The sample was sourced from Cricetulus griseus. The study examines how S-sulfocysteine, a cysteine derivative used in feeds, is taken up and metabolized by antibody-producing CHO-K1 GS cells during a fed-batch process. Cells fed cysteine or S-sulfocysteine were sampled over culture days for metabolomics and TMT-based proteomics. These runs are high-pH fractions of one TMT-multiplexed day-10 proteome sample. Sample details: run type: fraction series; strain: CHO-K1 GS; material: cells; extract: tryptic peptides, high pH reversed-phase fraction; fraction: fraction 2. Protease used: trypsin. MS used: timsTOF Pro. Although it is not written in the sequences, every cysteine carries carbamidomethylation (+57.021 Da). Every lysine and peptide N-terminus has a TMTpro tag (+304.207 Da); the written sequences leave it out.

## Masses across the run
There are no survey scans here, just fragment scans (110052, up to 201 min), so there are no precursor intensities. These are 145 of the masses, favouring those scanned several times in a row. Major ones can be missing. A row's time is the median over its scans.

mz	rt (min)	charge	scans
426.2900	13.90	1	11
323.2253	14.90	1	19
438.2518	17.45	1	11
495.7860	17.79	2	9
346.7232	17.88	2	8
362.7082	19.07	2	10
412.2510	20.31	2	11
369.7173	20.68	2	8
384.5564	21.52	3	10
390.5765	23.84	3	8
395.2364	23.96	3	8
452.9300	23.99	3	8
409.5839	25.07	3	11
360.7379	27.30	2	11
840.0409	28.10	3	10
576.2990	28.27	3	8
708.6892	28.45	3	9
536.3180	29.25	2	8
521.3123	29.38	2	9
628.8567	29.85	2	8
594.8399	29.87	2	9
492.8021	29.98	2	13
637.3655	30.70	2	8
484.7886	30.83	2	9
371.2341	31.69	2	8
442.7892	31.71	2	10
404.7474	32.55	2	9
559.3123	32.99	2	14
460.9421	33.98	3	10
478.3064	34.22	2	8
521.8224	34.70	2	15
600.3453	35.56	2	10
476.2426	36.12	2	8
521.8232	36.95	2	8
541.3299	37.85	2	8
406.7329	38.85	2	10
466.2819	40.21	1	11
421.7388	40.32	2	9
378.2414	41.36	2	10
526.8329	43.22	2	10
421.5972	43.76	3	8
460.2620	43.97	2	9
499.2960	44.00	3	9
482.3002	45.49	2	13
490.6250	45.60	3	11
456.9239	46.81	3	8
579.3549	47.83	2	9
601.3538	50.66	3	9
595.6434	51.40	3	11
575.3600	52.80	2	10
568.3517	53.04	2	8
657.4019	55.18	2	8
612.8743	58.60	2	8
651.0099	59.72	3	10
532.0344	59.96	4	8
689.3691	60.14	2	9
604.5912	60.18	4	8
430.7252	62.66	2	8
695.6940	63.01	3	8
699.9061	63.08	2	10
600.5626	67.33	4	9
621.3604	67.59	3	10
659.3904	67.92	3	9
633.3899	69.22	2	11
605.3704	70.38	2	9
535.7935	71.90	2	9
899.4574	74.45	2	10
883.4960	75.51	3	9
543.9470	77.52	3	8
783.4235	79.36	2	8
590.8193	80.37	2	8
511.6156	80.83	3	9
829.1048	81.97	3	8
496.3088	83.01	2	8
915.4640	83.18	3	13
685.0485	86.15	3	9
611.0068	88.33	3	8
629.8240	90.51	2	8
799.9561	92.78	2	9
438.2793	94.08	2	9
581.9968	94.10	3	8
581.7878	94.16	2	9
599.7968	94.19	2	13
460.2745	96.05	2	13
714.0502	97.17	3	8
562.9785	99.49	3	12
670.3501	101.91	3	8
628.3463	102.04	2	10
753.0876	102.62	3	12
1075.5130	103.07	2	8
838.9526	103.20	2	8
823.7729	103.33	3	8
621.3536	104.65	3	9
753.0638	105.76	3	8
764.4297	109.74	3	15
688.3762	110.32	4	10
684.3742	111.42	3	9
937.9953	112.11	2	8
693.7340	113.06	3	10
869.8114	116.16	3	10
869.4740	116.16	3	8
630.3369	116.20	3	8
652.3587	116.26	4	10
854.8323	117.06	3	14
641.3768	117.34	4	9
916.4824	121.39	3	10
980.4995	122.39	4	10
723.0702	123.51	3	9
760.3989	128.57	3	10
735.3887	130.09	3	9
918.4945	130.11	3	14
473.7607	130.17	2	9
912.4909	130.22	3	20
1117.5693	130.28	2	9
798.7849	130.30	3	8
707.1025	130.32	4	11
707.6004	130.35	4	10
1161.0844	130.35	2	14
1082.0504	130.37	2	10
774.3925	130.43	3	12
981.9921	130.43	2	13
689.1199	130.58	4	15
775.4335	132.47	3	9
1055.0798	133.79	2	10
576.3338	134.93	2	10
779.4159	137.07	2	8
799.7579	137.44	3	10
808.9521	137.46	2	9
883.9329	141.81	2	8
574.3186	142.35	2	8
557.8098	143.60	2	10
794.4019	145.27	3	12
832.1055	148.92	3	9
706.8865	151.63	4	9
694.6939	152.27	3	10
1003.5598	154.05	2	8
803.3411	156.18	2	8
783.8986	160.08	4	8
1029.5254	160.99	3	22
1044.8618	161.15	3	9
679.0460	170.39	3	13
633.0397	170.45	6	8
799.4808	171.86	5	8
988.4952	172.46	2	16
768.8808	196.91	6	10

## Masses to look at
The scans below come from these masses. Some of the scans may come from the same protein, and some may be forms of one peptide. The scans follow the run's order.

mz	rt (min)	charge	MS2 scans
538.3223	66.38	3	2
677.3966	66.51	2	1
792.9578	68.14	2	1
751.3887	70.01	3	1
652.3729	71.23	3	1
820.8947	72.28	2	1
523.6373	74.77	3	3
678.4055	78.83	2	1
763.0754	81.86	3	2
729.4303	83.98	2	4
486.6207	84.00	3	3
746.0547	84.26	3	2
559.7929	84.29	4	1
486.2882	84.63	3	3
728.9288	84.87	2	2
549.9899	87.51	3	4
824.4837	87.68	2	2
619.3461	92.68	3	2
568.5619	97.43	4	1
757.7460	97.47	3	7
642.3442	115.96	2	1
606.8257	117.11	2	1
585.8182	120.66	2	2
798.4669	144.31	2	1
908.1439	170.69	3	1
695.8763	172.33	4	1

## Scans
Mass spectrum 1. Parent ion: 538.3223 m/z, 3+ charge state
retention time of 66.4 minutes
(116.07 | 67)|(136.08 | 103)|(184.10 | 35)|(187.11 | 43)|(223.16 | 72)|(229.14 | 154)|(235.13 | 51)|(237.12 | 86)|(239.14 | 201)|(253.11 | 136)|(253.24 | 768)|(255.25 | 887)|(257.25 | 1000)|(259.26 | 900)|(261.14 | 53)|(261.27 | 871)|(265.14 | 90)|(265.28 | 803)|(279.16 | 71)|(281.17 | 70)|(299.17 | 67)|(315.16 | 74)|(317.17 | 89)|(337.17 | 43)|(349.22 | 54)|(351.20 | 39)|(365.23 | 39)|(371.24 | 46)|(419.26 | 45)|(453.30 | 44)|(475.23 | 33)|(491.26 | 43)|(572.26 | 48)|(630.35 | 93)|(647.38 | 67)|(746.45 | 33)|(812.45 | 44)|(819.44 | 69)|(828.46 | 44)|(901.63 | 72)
Matches: {"RADVLDSTK": 0.85}
Peak annotations: 630.35 b3-NH3 | 647.38 b3 | 746.45 b4

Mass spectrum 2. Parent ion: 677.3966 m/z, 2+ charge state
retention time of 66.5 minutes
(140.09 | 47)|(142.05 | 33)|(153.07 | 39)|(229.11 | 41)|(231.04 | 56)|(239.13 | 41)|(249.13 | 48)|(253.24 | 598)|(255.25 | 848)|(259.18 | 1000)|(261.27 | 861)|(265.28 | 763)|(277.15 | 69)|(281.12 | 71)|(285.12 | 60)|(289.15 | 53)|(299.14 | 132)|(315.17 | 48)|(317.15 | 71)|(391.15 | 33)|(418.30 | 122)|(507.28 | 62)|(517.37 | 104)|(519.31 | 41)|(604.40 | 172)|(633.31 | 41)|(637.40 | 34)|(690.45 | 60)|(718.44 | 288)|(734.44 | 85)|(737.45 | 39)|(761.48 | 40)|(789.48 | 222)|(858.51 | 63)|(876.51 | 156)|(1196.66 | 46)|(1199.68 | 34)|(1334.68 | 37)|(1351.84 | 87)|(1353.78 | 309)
Matches: {"SDIPEGK": 0.30}
Peak annotations: 507.28 b2 | 734.44 y4 | 1353.78 parent

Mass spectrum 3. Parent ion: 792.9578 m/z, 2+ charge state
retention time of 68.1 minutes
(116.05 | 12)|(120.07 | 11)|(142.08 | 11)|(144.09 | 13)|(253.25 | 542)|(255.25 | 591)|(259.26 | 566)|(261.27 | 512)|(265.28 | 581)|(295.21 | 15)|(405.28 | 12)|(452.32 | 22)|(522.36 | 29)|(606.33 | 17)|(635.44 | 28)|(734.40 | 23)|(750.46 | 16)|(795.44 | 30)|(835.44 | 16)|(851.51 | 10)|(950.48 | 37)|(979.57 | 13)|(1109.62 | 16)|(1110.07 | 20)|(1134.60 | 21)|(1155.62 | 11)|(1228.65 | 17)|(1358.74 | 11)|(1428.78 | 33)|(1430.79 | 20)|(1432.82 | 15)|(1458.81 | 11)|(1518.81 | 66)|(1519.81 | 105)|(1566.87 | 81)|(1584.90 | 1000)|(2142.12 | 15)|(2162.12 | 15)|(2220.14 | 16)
Matches: {"ATEQTDLAK": 0.90}
Peak annotations: 522.36 y2 | 606.33 b3 | 635.44 y3 | 734.40 b4 | 750.46 y4 | 835.44 b5 | 851.51 y5 | 950.48 b6 | 979.57 y6 | 1134.60 b8 | 1584.90 parent

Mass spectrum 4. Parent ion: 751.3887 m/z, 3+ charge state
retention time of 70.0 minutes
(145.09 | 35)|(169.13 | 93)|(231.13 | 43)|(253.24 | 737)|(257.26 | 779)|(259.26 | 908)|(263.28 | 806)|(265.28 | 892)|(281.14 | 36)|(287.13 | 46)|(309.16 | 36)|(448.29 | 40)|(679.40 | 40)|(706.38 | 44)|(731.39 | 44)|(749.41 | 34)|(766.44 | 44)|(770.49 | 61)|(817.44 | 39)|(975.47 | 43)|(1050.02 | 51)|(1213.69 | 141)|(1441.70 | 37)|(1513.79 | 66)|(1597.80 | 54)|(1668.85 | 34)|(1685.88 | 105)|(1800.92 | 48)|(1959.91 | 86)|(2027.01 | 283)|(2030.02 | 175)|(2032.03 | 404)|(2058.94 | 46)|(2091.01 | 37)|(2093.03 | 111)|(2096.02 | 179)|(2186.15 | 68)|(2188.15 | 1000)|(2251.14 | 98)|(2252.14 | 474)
Matches: {"M(+15.99)DATANDITNDRYK": 0.90}
Peak annotations: 770.49 y3 | 975.47 b7-CH4SO | 1213.69 y7 | 1513.79 y10 | 1597.80 y11-NH3 | 1668.85 y12-NH3 | 1685.88 y12 | 1800.92 y13 | 2252.14 parent

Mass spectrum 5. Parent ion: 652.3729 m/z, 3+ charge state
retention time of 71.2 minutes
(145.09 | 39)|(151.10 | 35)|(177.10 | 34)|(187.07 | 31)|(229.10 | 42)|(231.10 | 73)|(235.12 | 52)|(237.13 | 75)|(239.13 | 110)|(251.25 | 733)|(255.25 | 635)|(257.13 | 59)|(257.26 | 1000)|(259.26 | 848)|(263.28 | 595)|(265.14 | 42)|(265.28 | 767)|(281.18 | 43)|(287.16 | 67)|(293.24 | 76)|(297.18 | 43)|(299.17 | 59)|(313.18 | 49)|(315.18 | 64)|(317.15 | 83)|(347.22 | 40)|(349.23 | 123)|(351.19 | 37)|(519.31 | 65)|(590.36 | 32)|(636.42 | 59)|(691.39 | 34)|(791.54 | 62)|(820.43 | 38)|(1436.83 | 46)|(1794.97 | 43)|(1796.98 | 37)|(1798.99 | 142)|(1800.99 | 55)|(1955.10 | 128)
Matches: {"VDATEQTDLAKR": 0.90}
Peak annotations: 519.31 b2 | 590.36 b3 | 691.39 b4 | 791.54 y4 | 820.43 b5 | 1436.83 y10 | 1955.10 parent

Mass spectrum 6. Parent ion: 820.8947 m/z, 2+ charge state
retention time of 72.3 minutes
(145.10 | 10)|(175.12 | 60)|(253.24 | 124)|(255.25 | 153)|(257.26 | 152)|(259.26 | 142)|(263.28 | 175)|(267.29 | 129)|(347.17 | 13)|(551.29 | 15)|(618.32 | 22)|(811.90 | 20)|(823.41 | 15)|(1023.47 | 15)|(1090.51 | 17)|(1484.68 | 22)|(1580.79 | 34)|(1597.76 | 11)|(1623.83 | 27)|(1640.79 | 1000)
Matches: {"MDATANDITNDR": 0.90}
Peak annotations: 175.12 y1 | 551.29 b2 | 618.32 y5 | 811.90 parent-H2O++ | 1023.47 b7 | 1090.51 y10 | 1640.79 parent

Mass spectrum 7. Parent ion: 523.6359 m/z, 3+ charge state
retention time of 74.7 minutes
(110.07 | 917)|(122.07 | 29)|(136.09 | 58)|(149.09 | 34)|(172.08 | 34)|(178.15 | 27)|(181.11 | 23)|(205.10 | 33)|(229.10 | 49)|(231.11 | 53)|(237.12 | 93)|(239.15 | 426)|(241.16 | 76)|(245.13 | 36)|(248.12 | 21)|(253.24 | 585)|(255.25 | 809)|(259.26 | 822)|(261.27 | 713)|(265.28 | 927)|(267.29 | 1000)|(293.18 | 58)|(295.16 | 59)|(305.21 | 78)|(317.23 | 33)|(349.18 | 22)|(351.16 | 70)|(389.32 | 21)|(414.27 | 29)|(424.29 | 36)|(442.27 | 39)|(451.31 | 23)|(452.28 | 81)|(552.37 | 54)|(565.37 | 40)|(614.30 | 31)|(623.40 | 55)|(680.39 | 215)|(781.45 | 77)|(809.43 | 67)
Matches: {"FIDEHATK": 0.99}
Peak annotations: 110.07 imm(H) | 305.21 intact tag | 424.29 a1 | 451.31 y1 | 452.28 b1 | 552.37 y2 | 565.37 b2 | 623.40 y3 | 680.39 b3 | 781.45 a4 | 809.43 b4

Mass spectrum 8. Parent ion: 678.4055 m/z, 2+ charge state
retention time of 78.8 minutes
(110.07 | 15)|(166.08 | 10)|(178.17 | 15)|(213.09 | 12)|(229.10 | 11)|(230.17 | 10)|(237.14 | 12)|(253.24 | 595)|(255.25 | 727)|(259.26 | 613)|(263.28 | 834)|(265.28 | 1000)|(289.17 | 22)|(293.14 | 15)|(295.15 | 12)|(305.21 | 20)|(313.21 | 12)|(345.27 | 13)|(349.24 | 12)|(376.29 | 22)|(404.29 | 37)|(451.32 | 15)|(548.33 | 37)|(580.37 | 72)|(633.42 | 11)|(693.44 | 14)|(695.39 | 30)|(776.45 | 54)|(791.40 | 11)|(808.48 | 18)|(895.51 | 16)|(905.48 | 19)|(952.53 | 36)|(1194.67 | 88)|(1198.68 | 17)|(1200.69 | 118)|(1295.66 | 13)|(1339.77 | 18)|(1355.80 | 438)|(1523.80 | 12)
Matches: {"VGSLDEK": 0.90}
Peak annotations: 305.21 intact tag | 376.29 a1 | 404.29 b1 | 451.32 y1 | 548.33 b3 | 580.37 y2 | 695.39 y3 | 776.45 b5 | 808.48 y4 | 895.51 y5 | 905.48 b6 | 952.53 y6 | 1355.80 parent

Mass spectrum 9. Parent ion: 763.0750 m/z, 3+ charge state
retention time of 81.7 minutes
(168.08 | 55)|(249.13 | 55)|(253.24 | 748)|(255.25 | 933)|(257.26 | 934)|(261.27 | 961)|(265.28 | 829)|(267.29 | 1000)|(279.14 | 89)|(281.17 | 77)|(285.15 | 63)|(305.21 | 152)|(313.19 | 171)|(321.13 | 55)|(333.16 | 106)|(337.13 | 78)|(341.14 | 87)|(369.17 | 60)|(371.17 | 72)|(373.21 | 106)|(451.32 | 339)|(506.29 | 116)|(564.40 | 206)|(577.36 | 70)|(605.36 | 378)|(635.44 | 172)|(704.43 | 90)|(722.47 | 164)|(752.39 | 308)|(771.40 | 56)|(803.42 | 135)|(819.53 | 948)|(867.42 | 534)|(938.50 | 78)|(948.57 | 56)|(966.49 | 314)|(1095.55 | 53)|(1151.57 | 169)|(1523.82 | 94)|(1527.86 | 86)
Matches: {"SNVM(+15.99)DVQGSTEPSAIK": 0.99}
Peak annotations: 285.15 internal-VQG | 305.21 intact tag | 451.32 y1 | 506.29 b2 | 564.40 y2 | 577.36 a3 | 605.36 b3 | 635.44 y3 | 722.47 y4 | 752.39 b4 | 803.42 b5-CH4SO | 819.53 y5 | 867.42 b5 | 948.57 y6 | 966.49 b6 | 1151.57 b8

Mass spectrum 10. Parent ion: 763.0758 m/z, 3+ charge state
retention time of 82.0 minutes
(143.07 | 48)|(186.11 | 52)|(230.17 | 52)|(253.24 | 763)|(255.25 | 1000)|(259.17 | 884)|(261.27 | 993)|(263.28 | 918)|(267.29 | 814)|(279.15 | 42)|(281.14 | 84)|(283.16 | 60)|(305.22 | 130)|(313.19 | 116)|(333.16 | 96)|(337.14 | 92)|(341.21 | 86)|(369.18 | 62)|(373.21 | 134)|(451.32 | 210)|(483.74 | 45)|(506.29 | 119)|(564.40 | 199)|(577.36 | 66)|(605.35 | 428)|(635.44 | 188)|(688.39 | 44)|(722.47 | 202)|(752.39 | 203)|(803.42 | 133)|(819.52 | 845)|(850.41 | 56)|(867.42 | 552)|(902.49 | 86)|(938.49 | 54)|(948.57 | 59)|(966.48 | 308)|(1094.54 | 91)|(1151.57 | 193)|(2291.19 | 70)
Same precursor as scan 9 and at about the same time. Shared peaks include that scan's b6, b8, y1, y2, y3, y4, y5 and y6.
Matches: {"SNVM(+15.99)DVQGSTEPSAIK": 0.99}
Peak annotations: 451.32 y1 | 506.29 b2 | 564.40 y2 | 577.36 a3 | 605.35 b3 | 635.44 y3 | 688.39 b4-CH4SO | 722.47 y4 | 752.39 b4 | 803.42 b5-CH4SO | 819.52 y5 | 867.42 b5 | 902.49 b6-CH4SO | 938.49 a6 | 948.57 y6 | 966.48 b6 | 1094.54 b7 | 1151.57 b8

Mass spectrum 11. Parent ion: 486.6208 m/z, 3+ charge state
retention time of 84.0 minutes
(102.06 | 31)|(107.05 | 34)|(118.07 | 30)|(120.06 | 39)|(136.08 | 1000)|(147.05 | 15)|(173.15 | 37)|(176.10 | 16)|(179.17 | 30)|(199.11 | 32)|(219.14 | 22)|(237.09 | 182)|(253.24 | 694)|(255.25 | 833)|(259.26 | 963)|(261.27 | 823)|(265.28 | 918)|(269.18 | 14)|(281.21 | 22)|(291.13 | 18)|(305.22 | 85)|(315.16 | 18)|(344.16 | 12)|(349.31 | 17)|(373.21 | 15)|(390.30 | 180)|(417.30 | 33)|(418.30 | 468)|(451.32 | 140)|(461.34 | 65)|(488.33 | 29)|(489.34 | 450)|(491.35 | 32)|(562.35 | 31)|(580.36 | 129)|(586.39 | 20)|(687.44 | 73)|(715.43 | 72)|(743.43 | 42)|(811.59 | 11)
Matches: {"LAPEYEK": 0.99}
Peak annotations: 136.08 imm(Y) | 305.22 intact tag | 390.30 a1 | 418.30 b1 | 451.32 y1 | 461.34 a2 | 489.34 b2 | 562.35 y2-H2O | 580.36 y2 | 586.39 b3 | 687.44 a4 | 715.43 b4 | 743.43 y3

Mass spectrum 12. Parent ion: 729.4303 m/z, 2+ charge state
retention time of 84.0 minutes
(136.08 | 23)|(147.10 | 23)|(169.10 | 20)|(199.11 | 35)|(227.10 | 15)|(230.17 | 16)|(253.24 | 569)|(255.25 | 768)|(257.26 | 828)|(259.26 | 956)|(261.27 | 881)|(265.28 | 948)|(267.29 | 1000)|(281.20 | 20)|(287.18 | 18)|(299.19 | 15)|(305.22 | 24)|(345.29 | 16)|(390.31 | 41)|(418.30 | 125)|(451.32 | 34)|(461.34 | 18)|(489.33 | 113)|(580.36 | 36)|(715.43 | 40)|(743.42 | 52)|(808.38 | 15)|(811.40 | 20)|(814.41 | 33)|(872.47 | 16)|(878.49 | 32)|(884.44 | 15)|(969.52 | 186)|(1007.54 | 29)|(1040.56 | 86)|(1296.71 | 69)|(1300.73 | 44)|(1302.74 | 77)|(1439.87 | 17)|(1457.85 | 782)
The same neutral mass as scan 11, in a different charge state and at about the same time. The peaks in common include scan 11's b1, b2, b4, y1, y2 and y3.
Matches: {"LAPEYEK": 0.90}
Peak annotations: 136.08 imm(Y) | 305.22 intact tag | 390.31 a1 | 418.30 b1 | 451.32 y1 | 461.34 a2 | 489.33 b2 | 580.36 y2 | 715.43 b4 | 743.42 y3 | 872.47 y4 | 878.49 b5 | 969.52 y5 | 1007.54 b6 | 1040.56 y6 | 1457.85 parent

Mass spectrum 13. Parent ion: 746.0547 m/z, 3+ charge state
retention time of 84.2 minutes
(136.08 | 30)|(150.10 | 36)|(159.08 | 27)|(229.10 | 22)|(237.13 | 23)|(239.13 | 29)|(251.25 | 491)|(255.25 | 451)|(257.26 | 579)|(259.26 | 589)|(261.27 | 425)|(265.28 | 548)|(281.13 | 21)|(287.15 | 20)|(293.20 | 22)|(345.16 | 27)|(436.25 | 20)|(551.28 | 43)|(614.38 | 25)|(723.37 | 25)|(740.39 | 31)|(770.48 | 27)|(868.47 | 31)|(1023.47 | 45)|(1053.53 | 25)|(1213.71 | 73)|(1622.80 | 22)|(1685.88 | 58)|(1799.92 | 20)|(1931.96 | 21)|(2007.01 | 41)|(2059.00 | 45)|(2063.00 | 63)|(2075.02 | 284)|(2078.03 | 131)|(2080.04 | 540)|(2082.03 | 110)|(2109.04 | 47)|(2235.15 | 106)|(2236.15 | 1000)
Against scan 6, this peptide measures about 595.37 Da heavier. The peaks in common include that scan's b2 and b7. Moved by the same mass: scan 6's y1 to 770.48 (y3 here), y10 to 1685.88 (y12 here).
Matches: {"MDATANDITNDRYK": 0.90}
Peak annotations: 136.08 imm(Y) | 436.25 b1 | 551.28 b2 | 614.38 y2 | 723.37 b4 | 740.39 parent-NH3+++ | 770.48 y3 | 868.47 y4-NH3 | 1023.47 b7 | 1622.80 b12 | 1685.88 y12 | 2236.15 parent

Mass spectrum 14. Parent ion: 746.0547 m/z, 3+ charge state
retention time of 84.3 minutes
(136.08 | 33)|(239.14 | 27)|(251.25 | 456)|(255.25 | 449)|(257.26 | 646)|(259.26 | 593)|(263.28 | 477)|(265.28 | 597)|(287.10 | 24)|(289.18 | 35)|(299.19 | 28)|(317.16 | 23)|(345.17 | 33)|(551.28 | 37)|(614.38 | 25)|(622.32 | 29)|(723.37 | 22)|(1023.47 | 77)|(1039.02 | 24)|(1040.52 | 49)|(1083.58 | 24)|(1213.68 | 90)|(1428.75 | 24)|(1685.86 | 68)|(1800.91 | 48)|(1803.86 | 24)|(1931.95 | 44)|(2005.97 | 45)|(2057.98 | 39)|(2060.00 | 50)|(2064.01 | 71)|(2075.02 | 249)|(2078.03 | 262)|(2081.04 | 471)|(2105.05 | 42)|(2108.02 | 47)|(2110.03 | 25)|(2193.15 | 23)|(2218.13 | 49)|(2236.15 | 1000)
The same precursor as scan 13 and at about the same time. The peaks in common include that scan's b2, b4, b7, y2 and y12.
Matches: {"MDATANDITNDRYK": 0.90}
Peak annotations: 136.08 imm(Y) | 551.28 b2 | 614.38 y2 | 622.32 b3 | 723.37 b4 | 1023.47 b7 | 1083.58 y6-NH3 | 1213.68 y7 | 1685.86 y12 | 1800.91 y13 | 2236.15 parent

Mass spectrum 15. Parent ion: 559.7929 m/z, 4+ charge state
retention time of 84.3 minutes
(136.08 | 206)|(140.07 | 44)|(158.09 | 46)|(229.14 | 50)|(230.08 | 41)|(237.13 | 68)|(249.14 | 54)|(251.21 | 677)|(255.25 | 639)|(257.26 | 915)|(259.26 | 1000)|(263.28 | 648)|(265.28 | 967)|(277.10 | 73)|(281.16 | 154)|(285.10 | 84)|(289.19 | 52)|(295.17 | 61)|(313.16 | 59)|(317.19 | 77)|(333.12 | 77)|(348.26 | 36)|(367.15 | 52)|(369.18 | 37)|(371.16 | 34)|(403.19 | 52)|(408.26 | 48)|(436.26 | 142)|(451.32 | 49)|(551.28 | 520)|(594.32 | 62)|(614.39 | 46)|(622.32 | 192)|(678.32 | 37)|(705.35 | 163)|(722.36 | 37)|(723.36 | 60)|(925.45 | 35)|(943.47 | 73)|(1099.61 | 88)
Same neutral mass as scan 13, in a different charge state and at about the same time. Recurring here: that scan's b1, b2, b4 and y2.
Matches: {"MDATANDITNDRYK": 0.90}
Peak annotations: 136.08 imm(Y) | 408.26 a1 | 436.26 b1 | 451.32 y1 | 551.28 b2 | 594.32 a3 | 614.39 y2 | 622.32 b3 | 705.35 b4-H2O | 723.36 b4

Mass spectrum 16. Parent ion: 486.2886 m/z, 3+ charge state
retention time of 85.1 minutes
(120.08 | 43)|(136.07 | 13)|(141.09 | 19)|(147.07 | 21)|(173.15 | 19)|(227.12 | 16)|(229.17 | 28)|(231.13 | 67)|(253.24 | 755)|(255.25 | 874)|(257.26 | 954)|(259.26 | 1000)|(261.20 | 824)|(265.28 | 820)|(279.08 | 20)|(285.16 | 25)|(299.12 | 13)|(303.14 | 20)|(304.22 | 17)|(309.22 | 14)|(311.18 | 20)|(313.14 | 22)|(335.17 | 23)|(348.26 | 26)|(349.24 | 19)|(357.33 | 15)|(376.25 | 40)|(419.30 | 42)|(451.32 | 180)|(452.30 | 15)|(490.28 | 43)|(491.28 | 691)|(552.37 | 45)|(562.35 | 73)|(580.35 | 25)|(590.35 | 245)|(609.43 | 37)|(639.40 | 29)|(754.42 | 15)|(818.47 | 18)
Matches: {"ADVLDSTK": 0.99}
Peak annotations: 348.26 a1 | 376.25 b1 | 451.32 y1 | 491.28 b2 | 552.37 y2 | 562.35 a3 | 590.35 b3 | 639.40 y3 | 754.42 y4 | 818.47 b5

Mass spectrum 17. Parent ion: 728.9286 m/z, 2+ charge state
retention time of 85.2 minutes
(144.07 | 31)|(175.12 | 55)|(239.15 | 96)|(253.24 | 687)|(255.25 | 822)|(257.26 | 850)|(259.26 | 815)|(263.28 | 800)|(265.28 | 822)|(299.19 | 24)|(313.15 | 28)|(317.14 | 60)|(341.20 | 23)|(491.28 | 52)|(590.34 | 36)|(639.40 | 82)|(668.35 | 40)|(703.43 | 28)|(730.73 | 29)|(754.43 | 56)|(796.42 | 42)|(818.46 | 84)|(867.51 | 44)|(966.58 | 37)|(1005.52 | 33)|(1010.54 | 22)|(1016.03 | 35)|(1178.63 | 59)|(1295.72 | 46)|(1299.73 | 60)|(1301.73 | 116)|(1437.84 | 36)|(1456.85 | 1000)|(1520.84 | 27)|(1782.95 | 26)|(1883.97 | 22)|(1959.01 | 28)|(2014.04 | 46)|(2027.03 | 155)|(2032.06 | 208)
Same neutral mass as scan 16, at another charge and at about the same time. Recurring here: scan 16's b2, b3, b5, y3 and y4.
Matches: {"ADVLDSTK": 0.90}
Peak annotations: 491.28 b2 | 590.34 b3 | 639.40 y3 | 703.43 b4 | 754.43 y4 | 818.46 b5 | 867.51 y5 | 966.58 y6 | 1456.85 parent

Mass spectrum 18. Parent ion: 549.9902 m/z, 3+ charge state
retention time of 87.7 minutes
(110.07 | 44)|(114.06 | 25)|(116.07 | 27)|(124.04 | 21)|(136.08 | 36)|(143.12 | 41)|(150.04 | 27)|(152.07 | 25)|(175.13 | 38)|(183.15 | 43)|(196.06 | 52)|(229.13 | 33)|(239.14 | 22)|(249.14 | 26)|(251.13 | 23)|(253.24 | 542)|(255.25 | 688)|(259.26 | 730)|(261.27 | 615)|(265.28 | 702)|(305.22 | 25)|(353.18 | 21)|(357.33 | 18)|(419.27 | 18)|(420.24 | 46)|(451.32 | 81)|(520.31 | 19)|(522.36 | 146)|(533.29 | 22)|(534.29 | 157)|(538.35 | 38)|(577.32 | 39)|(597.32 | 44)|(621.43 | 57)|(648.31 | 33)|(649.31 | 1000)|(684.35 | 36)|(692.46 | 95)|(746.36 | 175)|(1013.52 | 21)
Matches: {"DNDPPIAVAK": 0.99}
Peak annotations: 305.22 intact tag | 420.24 b1 | 451.32 y1 | 522.36 y2 | 534.29 b2 | 621.43 y3 | 649.31 b3 | 692.46 y4 | 746.36 b4

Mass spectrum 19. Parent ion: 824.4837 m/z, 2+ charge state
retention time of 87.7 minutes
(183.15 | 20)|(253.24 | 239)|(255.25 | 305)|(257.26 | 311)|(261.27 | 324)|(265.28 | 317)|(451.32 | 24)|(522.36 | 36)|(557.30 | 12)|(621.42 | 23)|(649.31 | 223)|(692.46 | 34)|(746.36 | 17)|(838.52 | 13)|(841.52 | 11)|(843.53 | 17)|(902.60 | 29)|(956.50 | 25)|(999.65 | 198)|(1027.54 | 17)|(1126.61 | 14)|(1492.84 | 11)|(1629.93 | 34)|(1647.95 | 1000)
Same neutral mass as scan 18, at another charge and at about the same time. Shared peaks include that scan's b3, b4, y1, y2, y3 and y4.
Matches: {"DNDPPIAVAK": 0.99}
Peak annotations: 451.32 y1 | 522.36 y2 | 621.42 y3 | 649.31 b3 | 692.46 y4 | 746.36 b4 | 902.60 y6 | 956.50 b6 | 999.65 y7 | 1027.54 b7 | 1126.61 b8 | 1647.95 parent

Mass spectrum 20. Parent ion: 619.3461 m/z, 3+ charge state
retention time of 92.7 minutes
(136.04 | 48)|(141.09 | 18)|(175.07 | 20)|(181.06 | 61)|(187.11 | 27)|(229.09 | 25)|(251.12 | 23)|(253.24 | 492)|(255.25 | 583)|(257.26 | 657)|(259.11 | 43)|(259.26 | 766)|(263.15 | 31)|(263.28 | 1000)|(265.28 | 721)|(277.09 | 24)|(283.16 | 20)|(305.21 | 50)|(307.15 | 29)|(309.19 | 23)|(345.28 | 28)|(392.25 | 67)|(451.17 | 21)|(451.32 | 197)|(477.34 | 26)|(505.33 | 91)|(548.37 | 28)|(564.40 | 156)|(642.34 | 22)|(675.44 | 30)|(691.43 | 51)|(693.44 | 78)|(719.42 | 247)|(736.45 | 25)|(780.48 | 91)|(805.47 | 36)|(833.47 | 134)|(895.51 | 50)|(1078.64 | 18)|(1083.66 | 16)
Matches: {"SLDVNQDSELK": 0.99}
Peak annotations: 305.21 intact tag | 392.25 b1 | 451.32 y1 | 477.34 a2 | 505.33 b2 | 564.40 y2 | 675.44 y3-H2O | 691.43 a4 | 693.44 y3 | 719.42 b4 | 780.48 y4 | 805.47 a5 | 833.47 b5 | 895.51 y5

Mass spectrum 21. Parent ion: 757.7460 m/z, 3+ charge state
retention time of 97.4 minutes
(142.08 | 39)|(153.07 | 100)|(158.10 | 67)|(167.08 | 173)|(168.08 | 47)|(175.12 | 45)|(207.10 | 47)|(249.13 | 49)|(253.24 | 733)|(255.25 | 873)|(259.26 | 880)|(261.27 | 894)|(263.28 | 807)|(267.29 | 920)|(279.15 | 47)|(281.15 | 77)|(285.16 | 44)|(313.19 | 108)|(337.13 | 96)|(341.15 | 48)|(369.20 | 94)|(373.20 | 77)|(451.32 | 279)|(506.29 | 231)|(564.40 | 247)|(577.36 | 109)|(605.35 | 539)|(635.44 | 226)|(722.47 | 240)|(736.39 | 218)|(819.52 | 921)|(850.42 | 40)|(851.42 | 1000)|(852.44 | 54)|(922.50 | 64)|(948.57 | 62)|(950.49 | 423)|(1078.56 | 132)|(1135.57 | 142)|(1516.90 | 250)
Relative to scan 9, this peptide measures about 15.99 Da lighter. Recurring here: that scan's b2, b3, y1, y2, y3, y4, y5 and y6. Shifted by that mass: that scan's b4 to 736.39, b5 to 851.42, b6 to 950.49, b8 to 1135.57.
Matches: {"SNVMDVQGSTEPSAIK": 0.99}
Peak annotations: 451.32 y1 | 506.29 b2 | 564.40 y2 | 577.36 a3 | 605.35 b3 | 635.44 y3 | 722.47 y4 | 736.39 b4 | 819.52 y5 | 851.42 b5 | 922.50 a6 | 948.57 y6 | 950.49 b6 | 1078.56 b7 | 1135.57 b8

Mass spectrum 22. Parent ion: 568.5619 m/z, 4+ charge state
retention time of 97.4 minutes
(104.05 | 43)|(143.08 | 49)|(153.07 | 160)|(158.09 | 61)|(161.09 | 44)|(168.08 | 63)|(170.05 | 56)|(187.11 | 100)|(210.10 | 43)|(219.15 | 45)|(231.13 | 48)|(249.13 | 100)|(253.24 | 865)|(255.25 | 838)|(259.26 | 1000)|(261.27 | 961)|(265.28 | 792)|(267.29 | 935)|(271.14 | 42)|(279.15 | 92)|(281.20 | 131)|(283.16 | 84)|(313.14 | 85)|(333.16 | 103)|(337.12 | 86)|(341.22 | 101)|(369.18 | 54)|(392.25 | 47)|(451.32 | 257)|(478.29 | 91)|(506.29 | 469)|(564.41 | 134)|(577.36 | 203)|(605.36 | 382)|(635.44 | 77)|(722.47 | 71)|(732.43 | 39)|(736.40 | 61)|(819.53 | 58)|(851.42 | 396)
Same neutral mass as scan 21, at another charge and at about the same time. Shared peaks include scan 21's b3, b4, b5, y1, y2, y3, y4 and y5.
Matches: {"SNVMDVQGSTEPSAIK": 0.99}
Peak annotations: 104.05 imm(M) | 392.25 b1 | 451.32 y1 | 478.29 a2 | 506.29 b2 | 564.41 y2 | 577.36 a3 | 605.36 b3 | 635.44 y3 | 722.47 y4 | 736.40 b4 | 819.53 y5 | 851.42 b5

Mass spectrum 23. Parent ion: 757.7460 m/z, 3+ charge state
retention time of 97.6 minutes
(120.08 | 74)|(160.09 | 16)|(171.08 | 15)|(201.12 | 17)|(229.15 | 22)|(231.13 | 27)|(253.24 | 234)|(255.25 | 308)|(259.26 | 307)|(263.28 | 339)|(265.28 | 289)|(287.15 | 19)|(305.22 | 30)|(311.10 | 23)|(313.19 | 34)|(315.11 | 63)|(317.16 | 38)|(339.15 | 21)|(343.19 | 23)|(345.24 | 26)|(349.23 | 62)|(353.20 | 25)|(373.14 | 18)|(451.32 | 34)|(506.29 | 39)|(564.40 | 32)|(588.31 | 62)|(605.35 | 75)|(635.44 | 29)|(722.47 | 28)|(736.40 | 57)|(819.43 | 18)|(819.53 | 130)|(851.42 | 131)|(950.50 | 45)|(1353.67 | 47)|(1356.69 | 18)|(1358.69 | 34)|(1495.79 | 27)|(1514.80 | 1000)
The same precursor as scan 21 and at about the same time. Shared peaks include scan 21's b4, b5, b6, y1, y2, y3, y4 and y5.
Matches: {"SNVMDVQGSTEPSAIK": 0.99}
Peak annotations: 305.22 intact tag | 451.32 y1 | 506.29 b2 | 564.40 y2 | 605.35 b3 | 635.44 y3 | 722.47 y4 | 736.40 b4 | 819.53 y5 | 851.42 b5 | 950.50 b6

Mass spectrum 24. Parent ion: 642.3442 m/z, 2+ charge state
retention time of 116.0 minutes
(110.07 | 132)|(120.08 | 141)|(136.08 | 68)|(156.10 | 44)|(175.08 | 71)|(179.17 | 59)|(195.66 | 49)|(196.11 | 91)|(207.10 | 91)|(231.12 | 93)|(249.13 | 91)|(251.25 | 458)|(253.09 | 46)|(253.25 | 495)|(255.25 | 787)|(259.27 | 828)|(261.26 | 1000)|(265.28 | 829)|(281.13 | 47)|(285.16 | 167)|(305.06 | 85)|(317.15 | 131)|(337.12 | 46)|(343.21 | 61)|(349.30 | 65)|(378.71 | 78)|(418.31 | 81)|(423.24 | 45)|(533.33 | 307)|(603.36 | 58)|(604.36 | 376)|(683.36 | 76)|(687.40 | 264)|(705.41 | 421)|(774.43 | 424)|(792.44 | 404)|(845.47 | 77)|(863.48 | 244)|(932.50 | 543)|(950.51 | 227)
Matches: {"IDATSASMLA": 0.99}
Peak annotations: 533.33 b2 | 604.36 b3 | 687.40 b4-H2O | 705.41 b4 | 774.43 b5-H2O | 792.44 b5 | 845.47 b6-H2O | 863.48 b6 | 932.50 b7-H2O | 950.51 b7

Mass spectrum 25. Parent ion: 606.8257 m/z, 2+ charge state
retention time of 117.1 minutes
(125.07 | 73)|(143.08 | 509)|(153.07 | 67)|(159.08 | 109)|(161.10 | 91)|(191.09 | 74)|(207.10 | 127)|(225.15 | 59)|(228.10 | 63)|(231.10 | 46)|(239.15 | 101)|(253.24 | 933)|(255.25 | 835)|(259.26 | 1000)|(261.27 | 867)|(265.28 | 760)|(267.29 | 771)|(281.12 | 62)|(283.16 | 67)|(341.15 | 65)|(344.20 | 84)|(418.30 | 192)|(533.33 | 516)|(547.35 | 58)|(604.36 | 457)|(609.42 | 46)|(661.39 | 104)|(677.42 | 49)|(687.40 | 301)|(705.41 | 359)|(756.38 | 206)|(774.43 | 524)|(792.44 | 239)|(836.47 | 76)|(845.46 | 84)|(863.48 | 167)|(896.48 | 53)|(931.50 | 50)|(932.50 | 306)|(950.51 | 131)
Relative to scan 24, the neutral mass is about 71.04 Da lighter. Recurring here: that scan's b2, b3, b4, b5, b6 and b7.
Matches: {"IDATSASML": 0.99}
Peak annotations: 418.30 b1 | 533.33 b2 | 604.36 b3 | 687.40 b4-H2O | 705.41 b4 | 774.43 b5-H2O | 792.44 b5 | 845.46 b6-H2O | 863.48 b6 | 932.50 b7-H2O | 950.51 b7

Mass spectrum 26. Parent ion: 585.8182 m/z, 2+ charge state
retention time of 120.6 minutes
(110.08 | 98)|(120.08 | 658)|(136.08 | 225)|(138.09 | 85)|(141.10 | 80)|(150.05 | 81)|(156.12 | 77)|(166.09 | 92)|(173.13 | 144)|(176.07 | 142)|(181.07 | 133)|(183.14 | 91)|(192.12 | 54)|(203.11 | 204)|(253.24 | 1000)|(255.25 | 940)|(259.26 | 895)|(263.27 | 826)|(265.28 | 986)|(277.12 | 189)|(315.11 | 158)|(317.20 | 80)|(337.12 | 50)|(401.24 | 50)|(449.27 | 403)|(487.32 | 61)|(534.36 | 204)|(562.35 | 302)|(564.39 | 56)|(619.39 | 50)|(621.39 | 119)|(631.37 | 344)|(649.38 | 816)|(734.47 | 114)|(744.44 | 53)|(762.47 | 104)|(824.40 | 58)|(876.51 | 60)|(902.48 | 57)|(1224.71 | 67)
Matches: {"GSLSINEF": 0.99}
Peak annotations: 120.08 imm(F) | 166.09 y1 | 277.12 y2-H2O | 401.24 internal-SLSI | 449.27 b2 | 534.36 a3 | 562.35 b3 | 621.39 a4 | 631.37 b4-H2O | 649.38 b4 | 734.47 a5 | 762.47 b5 | 876.51 b6

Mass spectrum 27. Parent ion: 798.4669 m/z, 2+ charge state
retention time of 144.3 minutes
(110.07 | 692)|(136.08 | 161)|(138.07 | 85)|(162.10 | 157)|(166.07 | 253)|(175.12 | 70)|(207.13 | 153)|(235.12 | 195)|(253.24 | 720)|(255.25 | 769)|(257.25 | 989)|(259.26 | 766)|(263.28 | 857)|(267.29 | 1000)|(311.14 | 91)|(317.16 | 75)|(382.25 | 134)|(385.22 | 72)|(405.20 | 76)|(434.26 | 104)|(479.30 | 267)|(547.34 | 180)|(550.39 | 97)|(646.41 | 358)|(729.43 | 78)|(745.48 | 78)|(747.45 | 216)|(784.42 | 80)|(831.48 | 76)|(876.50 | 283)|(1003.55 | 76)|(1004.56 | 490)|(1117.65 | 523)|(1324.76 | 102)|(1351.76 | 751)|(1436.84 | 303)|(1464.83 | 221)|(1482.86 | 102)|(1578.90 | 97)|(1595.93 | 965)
Matches: {"ELVTEQLPHLL": 0.99}
Peak annotations: 110.07 imm(H) | 382.25 y3 | 434.26 b1 | 479.30 y4 | 547.34 b2 | 646.41 b3 | 729.43 b4-H2O | 747.45 b4 | 831.48 y7-H2O | 876.50 b5 | 1004.56 b6 | 1117.65 b7 | 1351.76 b9 | 1436.84 a10 | 1464.83 b10 | 1595.93 parent

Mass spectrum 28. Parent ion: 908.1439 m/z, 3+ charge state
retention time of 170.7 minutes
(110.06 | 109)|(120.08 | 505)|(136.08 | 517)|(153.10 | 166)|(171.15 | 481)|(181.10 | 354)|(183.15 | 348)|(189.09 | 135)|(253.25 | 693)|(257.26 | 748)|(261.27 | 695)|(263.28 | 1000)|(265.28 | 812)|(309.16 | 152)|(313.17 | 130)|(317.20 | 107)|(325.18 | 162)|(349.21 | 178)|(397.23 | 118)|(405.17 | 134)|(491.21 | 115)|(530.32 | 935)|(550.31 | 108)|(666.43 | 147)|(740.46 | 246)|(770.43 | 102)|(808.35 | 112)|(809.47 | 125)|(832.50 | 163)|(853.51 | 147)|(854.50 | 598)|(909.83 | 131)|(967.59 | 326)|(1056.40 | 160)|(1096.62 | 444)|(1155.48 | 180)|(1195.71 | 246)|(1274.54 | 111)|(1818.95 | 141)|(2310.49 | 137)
Matches: {"GPAPLNLEVPTYEFTSDDVVVVG": 0.90}
Peak annotations: 120.08 imm(F) | 136.08 imm(Y) | 491.21 internal-PTYE | 530.32 b3 | 740.46 b5 | 854.50 b6 | 967.59 b7 | 1096.62 b8 | 1195.71 b9

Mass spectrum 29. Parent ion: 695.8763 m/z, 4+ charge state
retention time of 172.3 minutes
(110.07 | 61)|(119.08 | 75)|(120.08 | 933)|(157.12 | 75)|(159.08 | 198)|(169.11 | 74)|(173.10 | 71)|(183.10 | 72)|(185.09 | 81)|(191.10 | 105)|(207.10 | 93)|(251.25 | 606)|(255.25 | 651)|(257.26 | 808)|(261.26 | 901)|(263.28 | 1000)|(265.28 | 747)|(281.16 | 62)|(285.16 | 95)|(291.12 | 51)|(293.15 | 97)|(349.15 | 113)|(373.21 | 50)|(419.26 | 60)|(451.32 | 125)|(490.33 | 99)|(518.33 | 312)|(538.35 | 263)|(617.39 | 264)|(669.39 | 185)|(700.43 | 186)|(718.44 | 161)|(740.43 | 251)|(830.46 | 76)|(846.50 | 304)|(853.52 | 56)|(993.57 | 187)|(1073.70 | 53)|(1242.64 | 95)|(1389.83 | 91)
Matches: {"NVVTQFVSSMSASADVLAMSK": 0.99}
Peak annotations: 120.08 imm(F) | 419.26 b1 | 451.32 y1 | 490.33 a2 | 518.33 b2 | 538.35 y2 | 617.39 b3 | 669.39 y3 | 700.43 b4-H2O | 718.44 b4 | 740.43 y4 | 846.50 b5 | 853.52 y5 | 993.57 b6

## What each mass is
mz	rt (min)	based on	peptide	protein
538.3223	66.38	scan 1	RADVLDSTK	Cytochrome b-c1 complex subunit Rieske, mitochondrial (A0A8C2LKR8)
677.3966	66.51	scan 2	SDIPEGK (only a guess)	Cytochrome b-c1 complex subunit Rieske, mitochondrial (A0A8C2LKR8), if the peptide is right
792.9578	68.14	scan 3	ATEQTDLAK	Protein disulfide-isomerase (A0A061HWS2)
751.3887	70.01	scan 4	M(+15.99)DATANDITNDRYK	Protein disulfide-isomerase (A0A061HWS2)
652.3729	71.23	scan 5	VDATEQTDLAKR	Protein disulfide-isomerase (A0A061HWS2)
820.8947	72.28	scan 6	MDATANDITNDR	Protein disulfide-isomerase (A0A061HWS2)
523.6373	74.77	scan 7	FIDEHATK	Protein disulfide-isomerase (A0A061HWS2)
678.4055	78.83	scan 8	VGSLDEK	Protein S100-A13 (A0A061IR84)
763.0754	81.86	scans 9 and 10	SNVM(+15.99)DVQGSTEPSAIK	Protein disulfide-isomerase (A0A061HWS2)
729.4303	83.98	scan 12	LAPEYEK	Protein disulfide-isomerase (A0A061HWS2)
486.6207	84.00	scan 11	LAPEYEK	Protein disulfide-isomerase (A0A061HWS2)
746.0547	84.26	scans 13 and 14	MDATANDITNDRYK	Protein disulfide-isomerase (A0A061HWS2)
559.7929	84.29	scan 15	MDATANDITNDRYK	Protein disulfide-isomerase (A0A061HWS2)
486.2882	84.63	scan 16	ADVLDSTK	Cytochrome b-c1 complex subunit Rieske, mitochondrial (A0A8C2LKR8)
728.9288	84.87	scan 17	ADVLDSTK	Cytochrome b-c1 complex subunit Rieske, mitochondrial (A0A8C2LKR8)
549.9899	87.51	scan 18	DNDPPIAVAK	Protein disulfide-isomerase (A0A061HWS2)
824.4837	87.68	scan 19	DNDPPIAVAK	Protein disulfide-isomerase (A0A061HWS2)
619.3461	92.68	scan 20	SLDVNQDSELK	Protein S100-A13 (A0A061IR84)
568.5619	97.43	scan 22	SNVMDVQGSTEPSAIK	Protein disulfide-isomerase (A0A061HWS2)
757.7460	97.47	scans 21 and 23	SNVMDVQGSTEPSAIK	Protein disulfide-isomerase (A0A061HWS2)
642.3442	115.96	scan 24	IDATSASMLA	Protein disulfide-isomerase (A0A061HWS2)
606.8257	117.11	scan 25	IDATSASML	Protein disulfide-isomerase (A0A061HWS2)
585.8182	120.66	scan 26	GSLSINEF	Protein S100-A13 (A0A061IR84)
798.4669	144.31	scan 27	ELVTEQLPHLL	Protein S100-A13 (A0A061IR84)
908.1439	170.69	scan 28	GPAPLNLEVPTYEFTSDDVVVVG	Cytochrome b-c1 complex subunit Rieske, mitochondrial (A0A8C2LKR8)
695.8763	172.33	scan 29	NVVTQFVSSMSASADVLAMSK	Cytochrome b-c1 complex subunit Rieske, mitochondrial (A0A8C2LKR8)

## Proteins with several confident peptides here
- Scans 1, 16, 17, 28 and 29: 4 peptides of Cytochrome b-c1 complex subunit Rieske, mitochondrial (LOC100759002, A0A8C2LKR8). These scans cover residues 93-101, 131-151 and 252-274 of its 274 residues. Scan 2 may belong here too.
- Scans 3, 4, 5, 6, 7, 9, 10, 11, 12, 13, 14, 15, 18, 19, 21, 22, 23, 24 and 25: 10 peptides of Protein disulfide-isomerase (H671_8g19557, A0A061HWS2). These scans cover residues 835-854, 937-943, 960-971, 1096-1111, 1308-1321 and 1355-1362 of its 1370 residues.
- Scans 8, 20, 26 and 27: 4 peptides of Protein S100-A13 (H671_1g1490, A0A061IR84). These scans cover residues 31-38, 40-50, 53-59 and 62-72 of its 234 residues.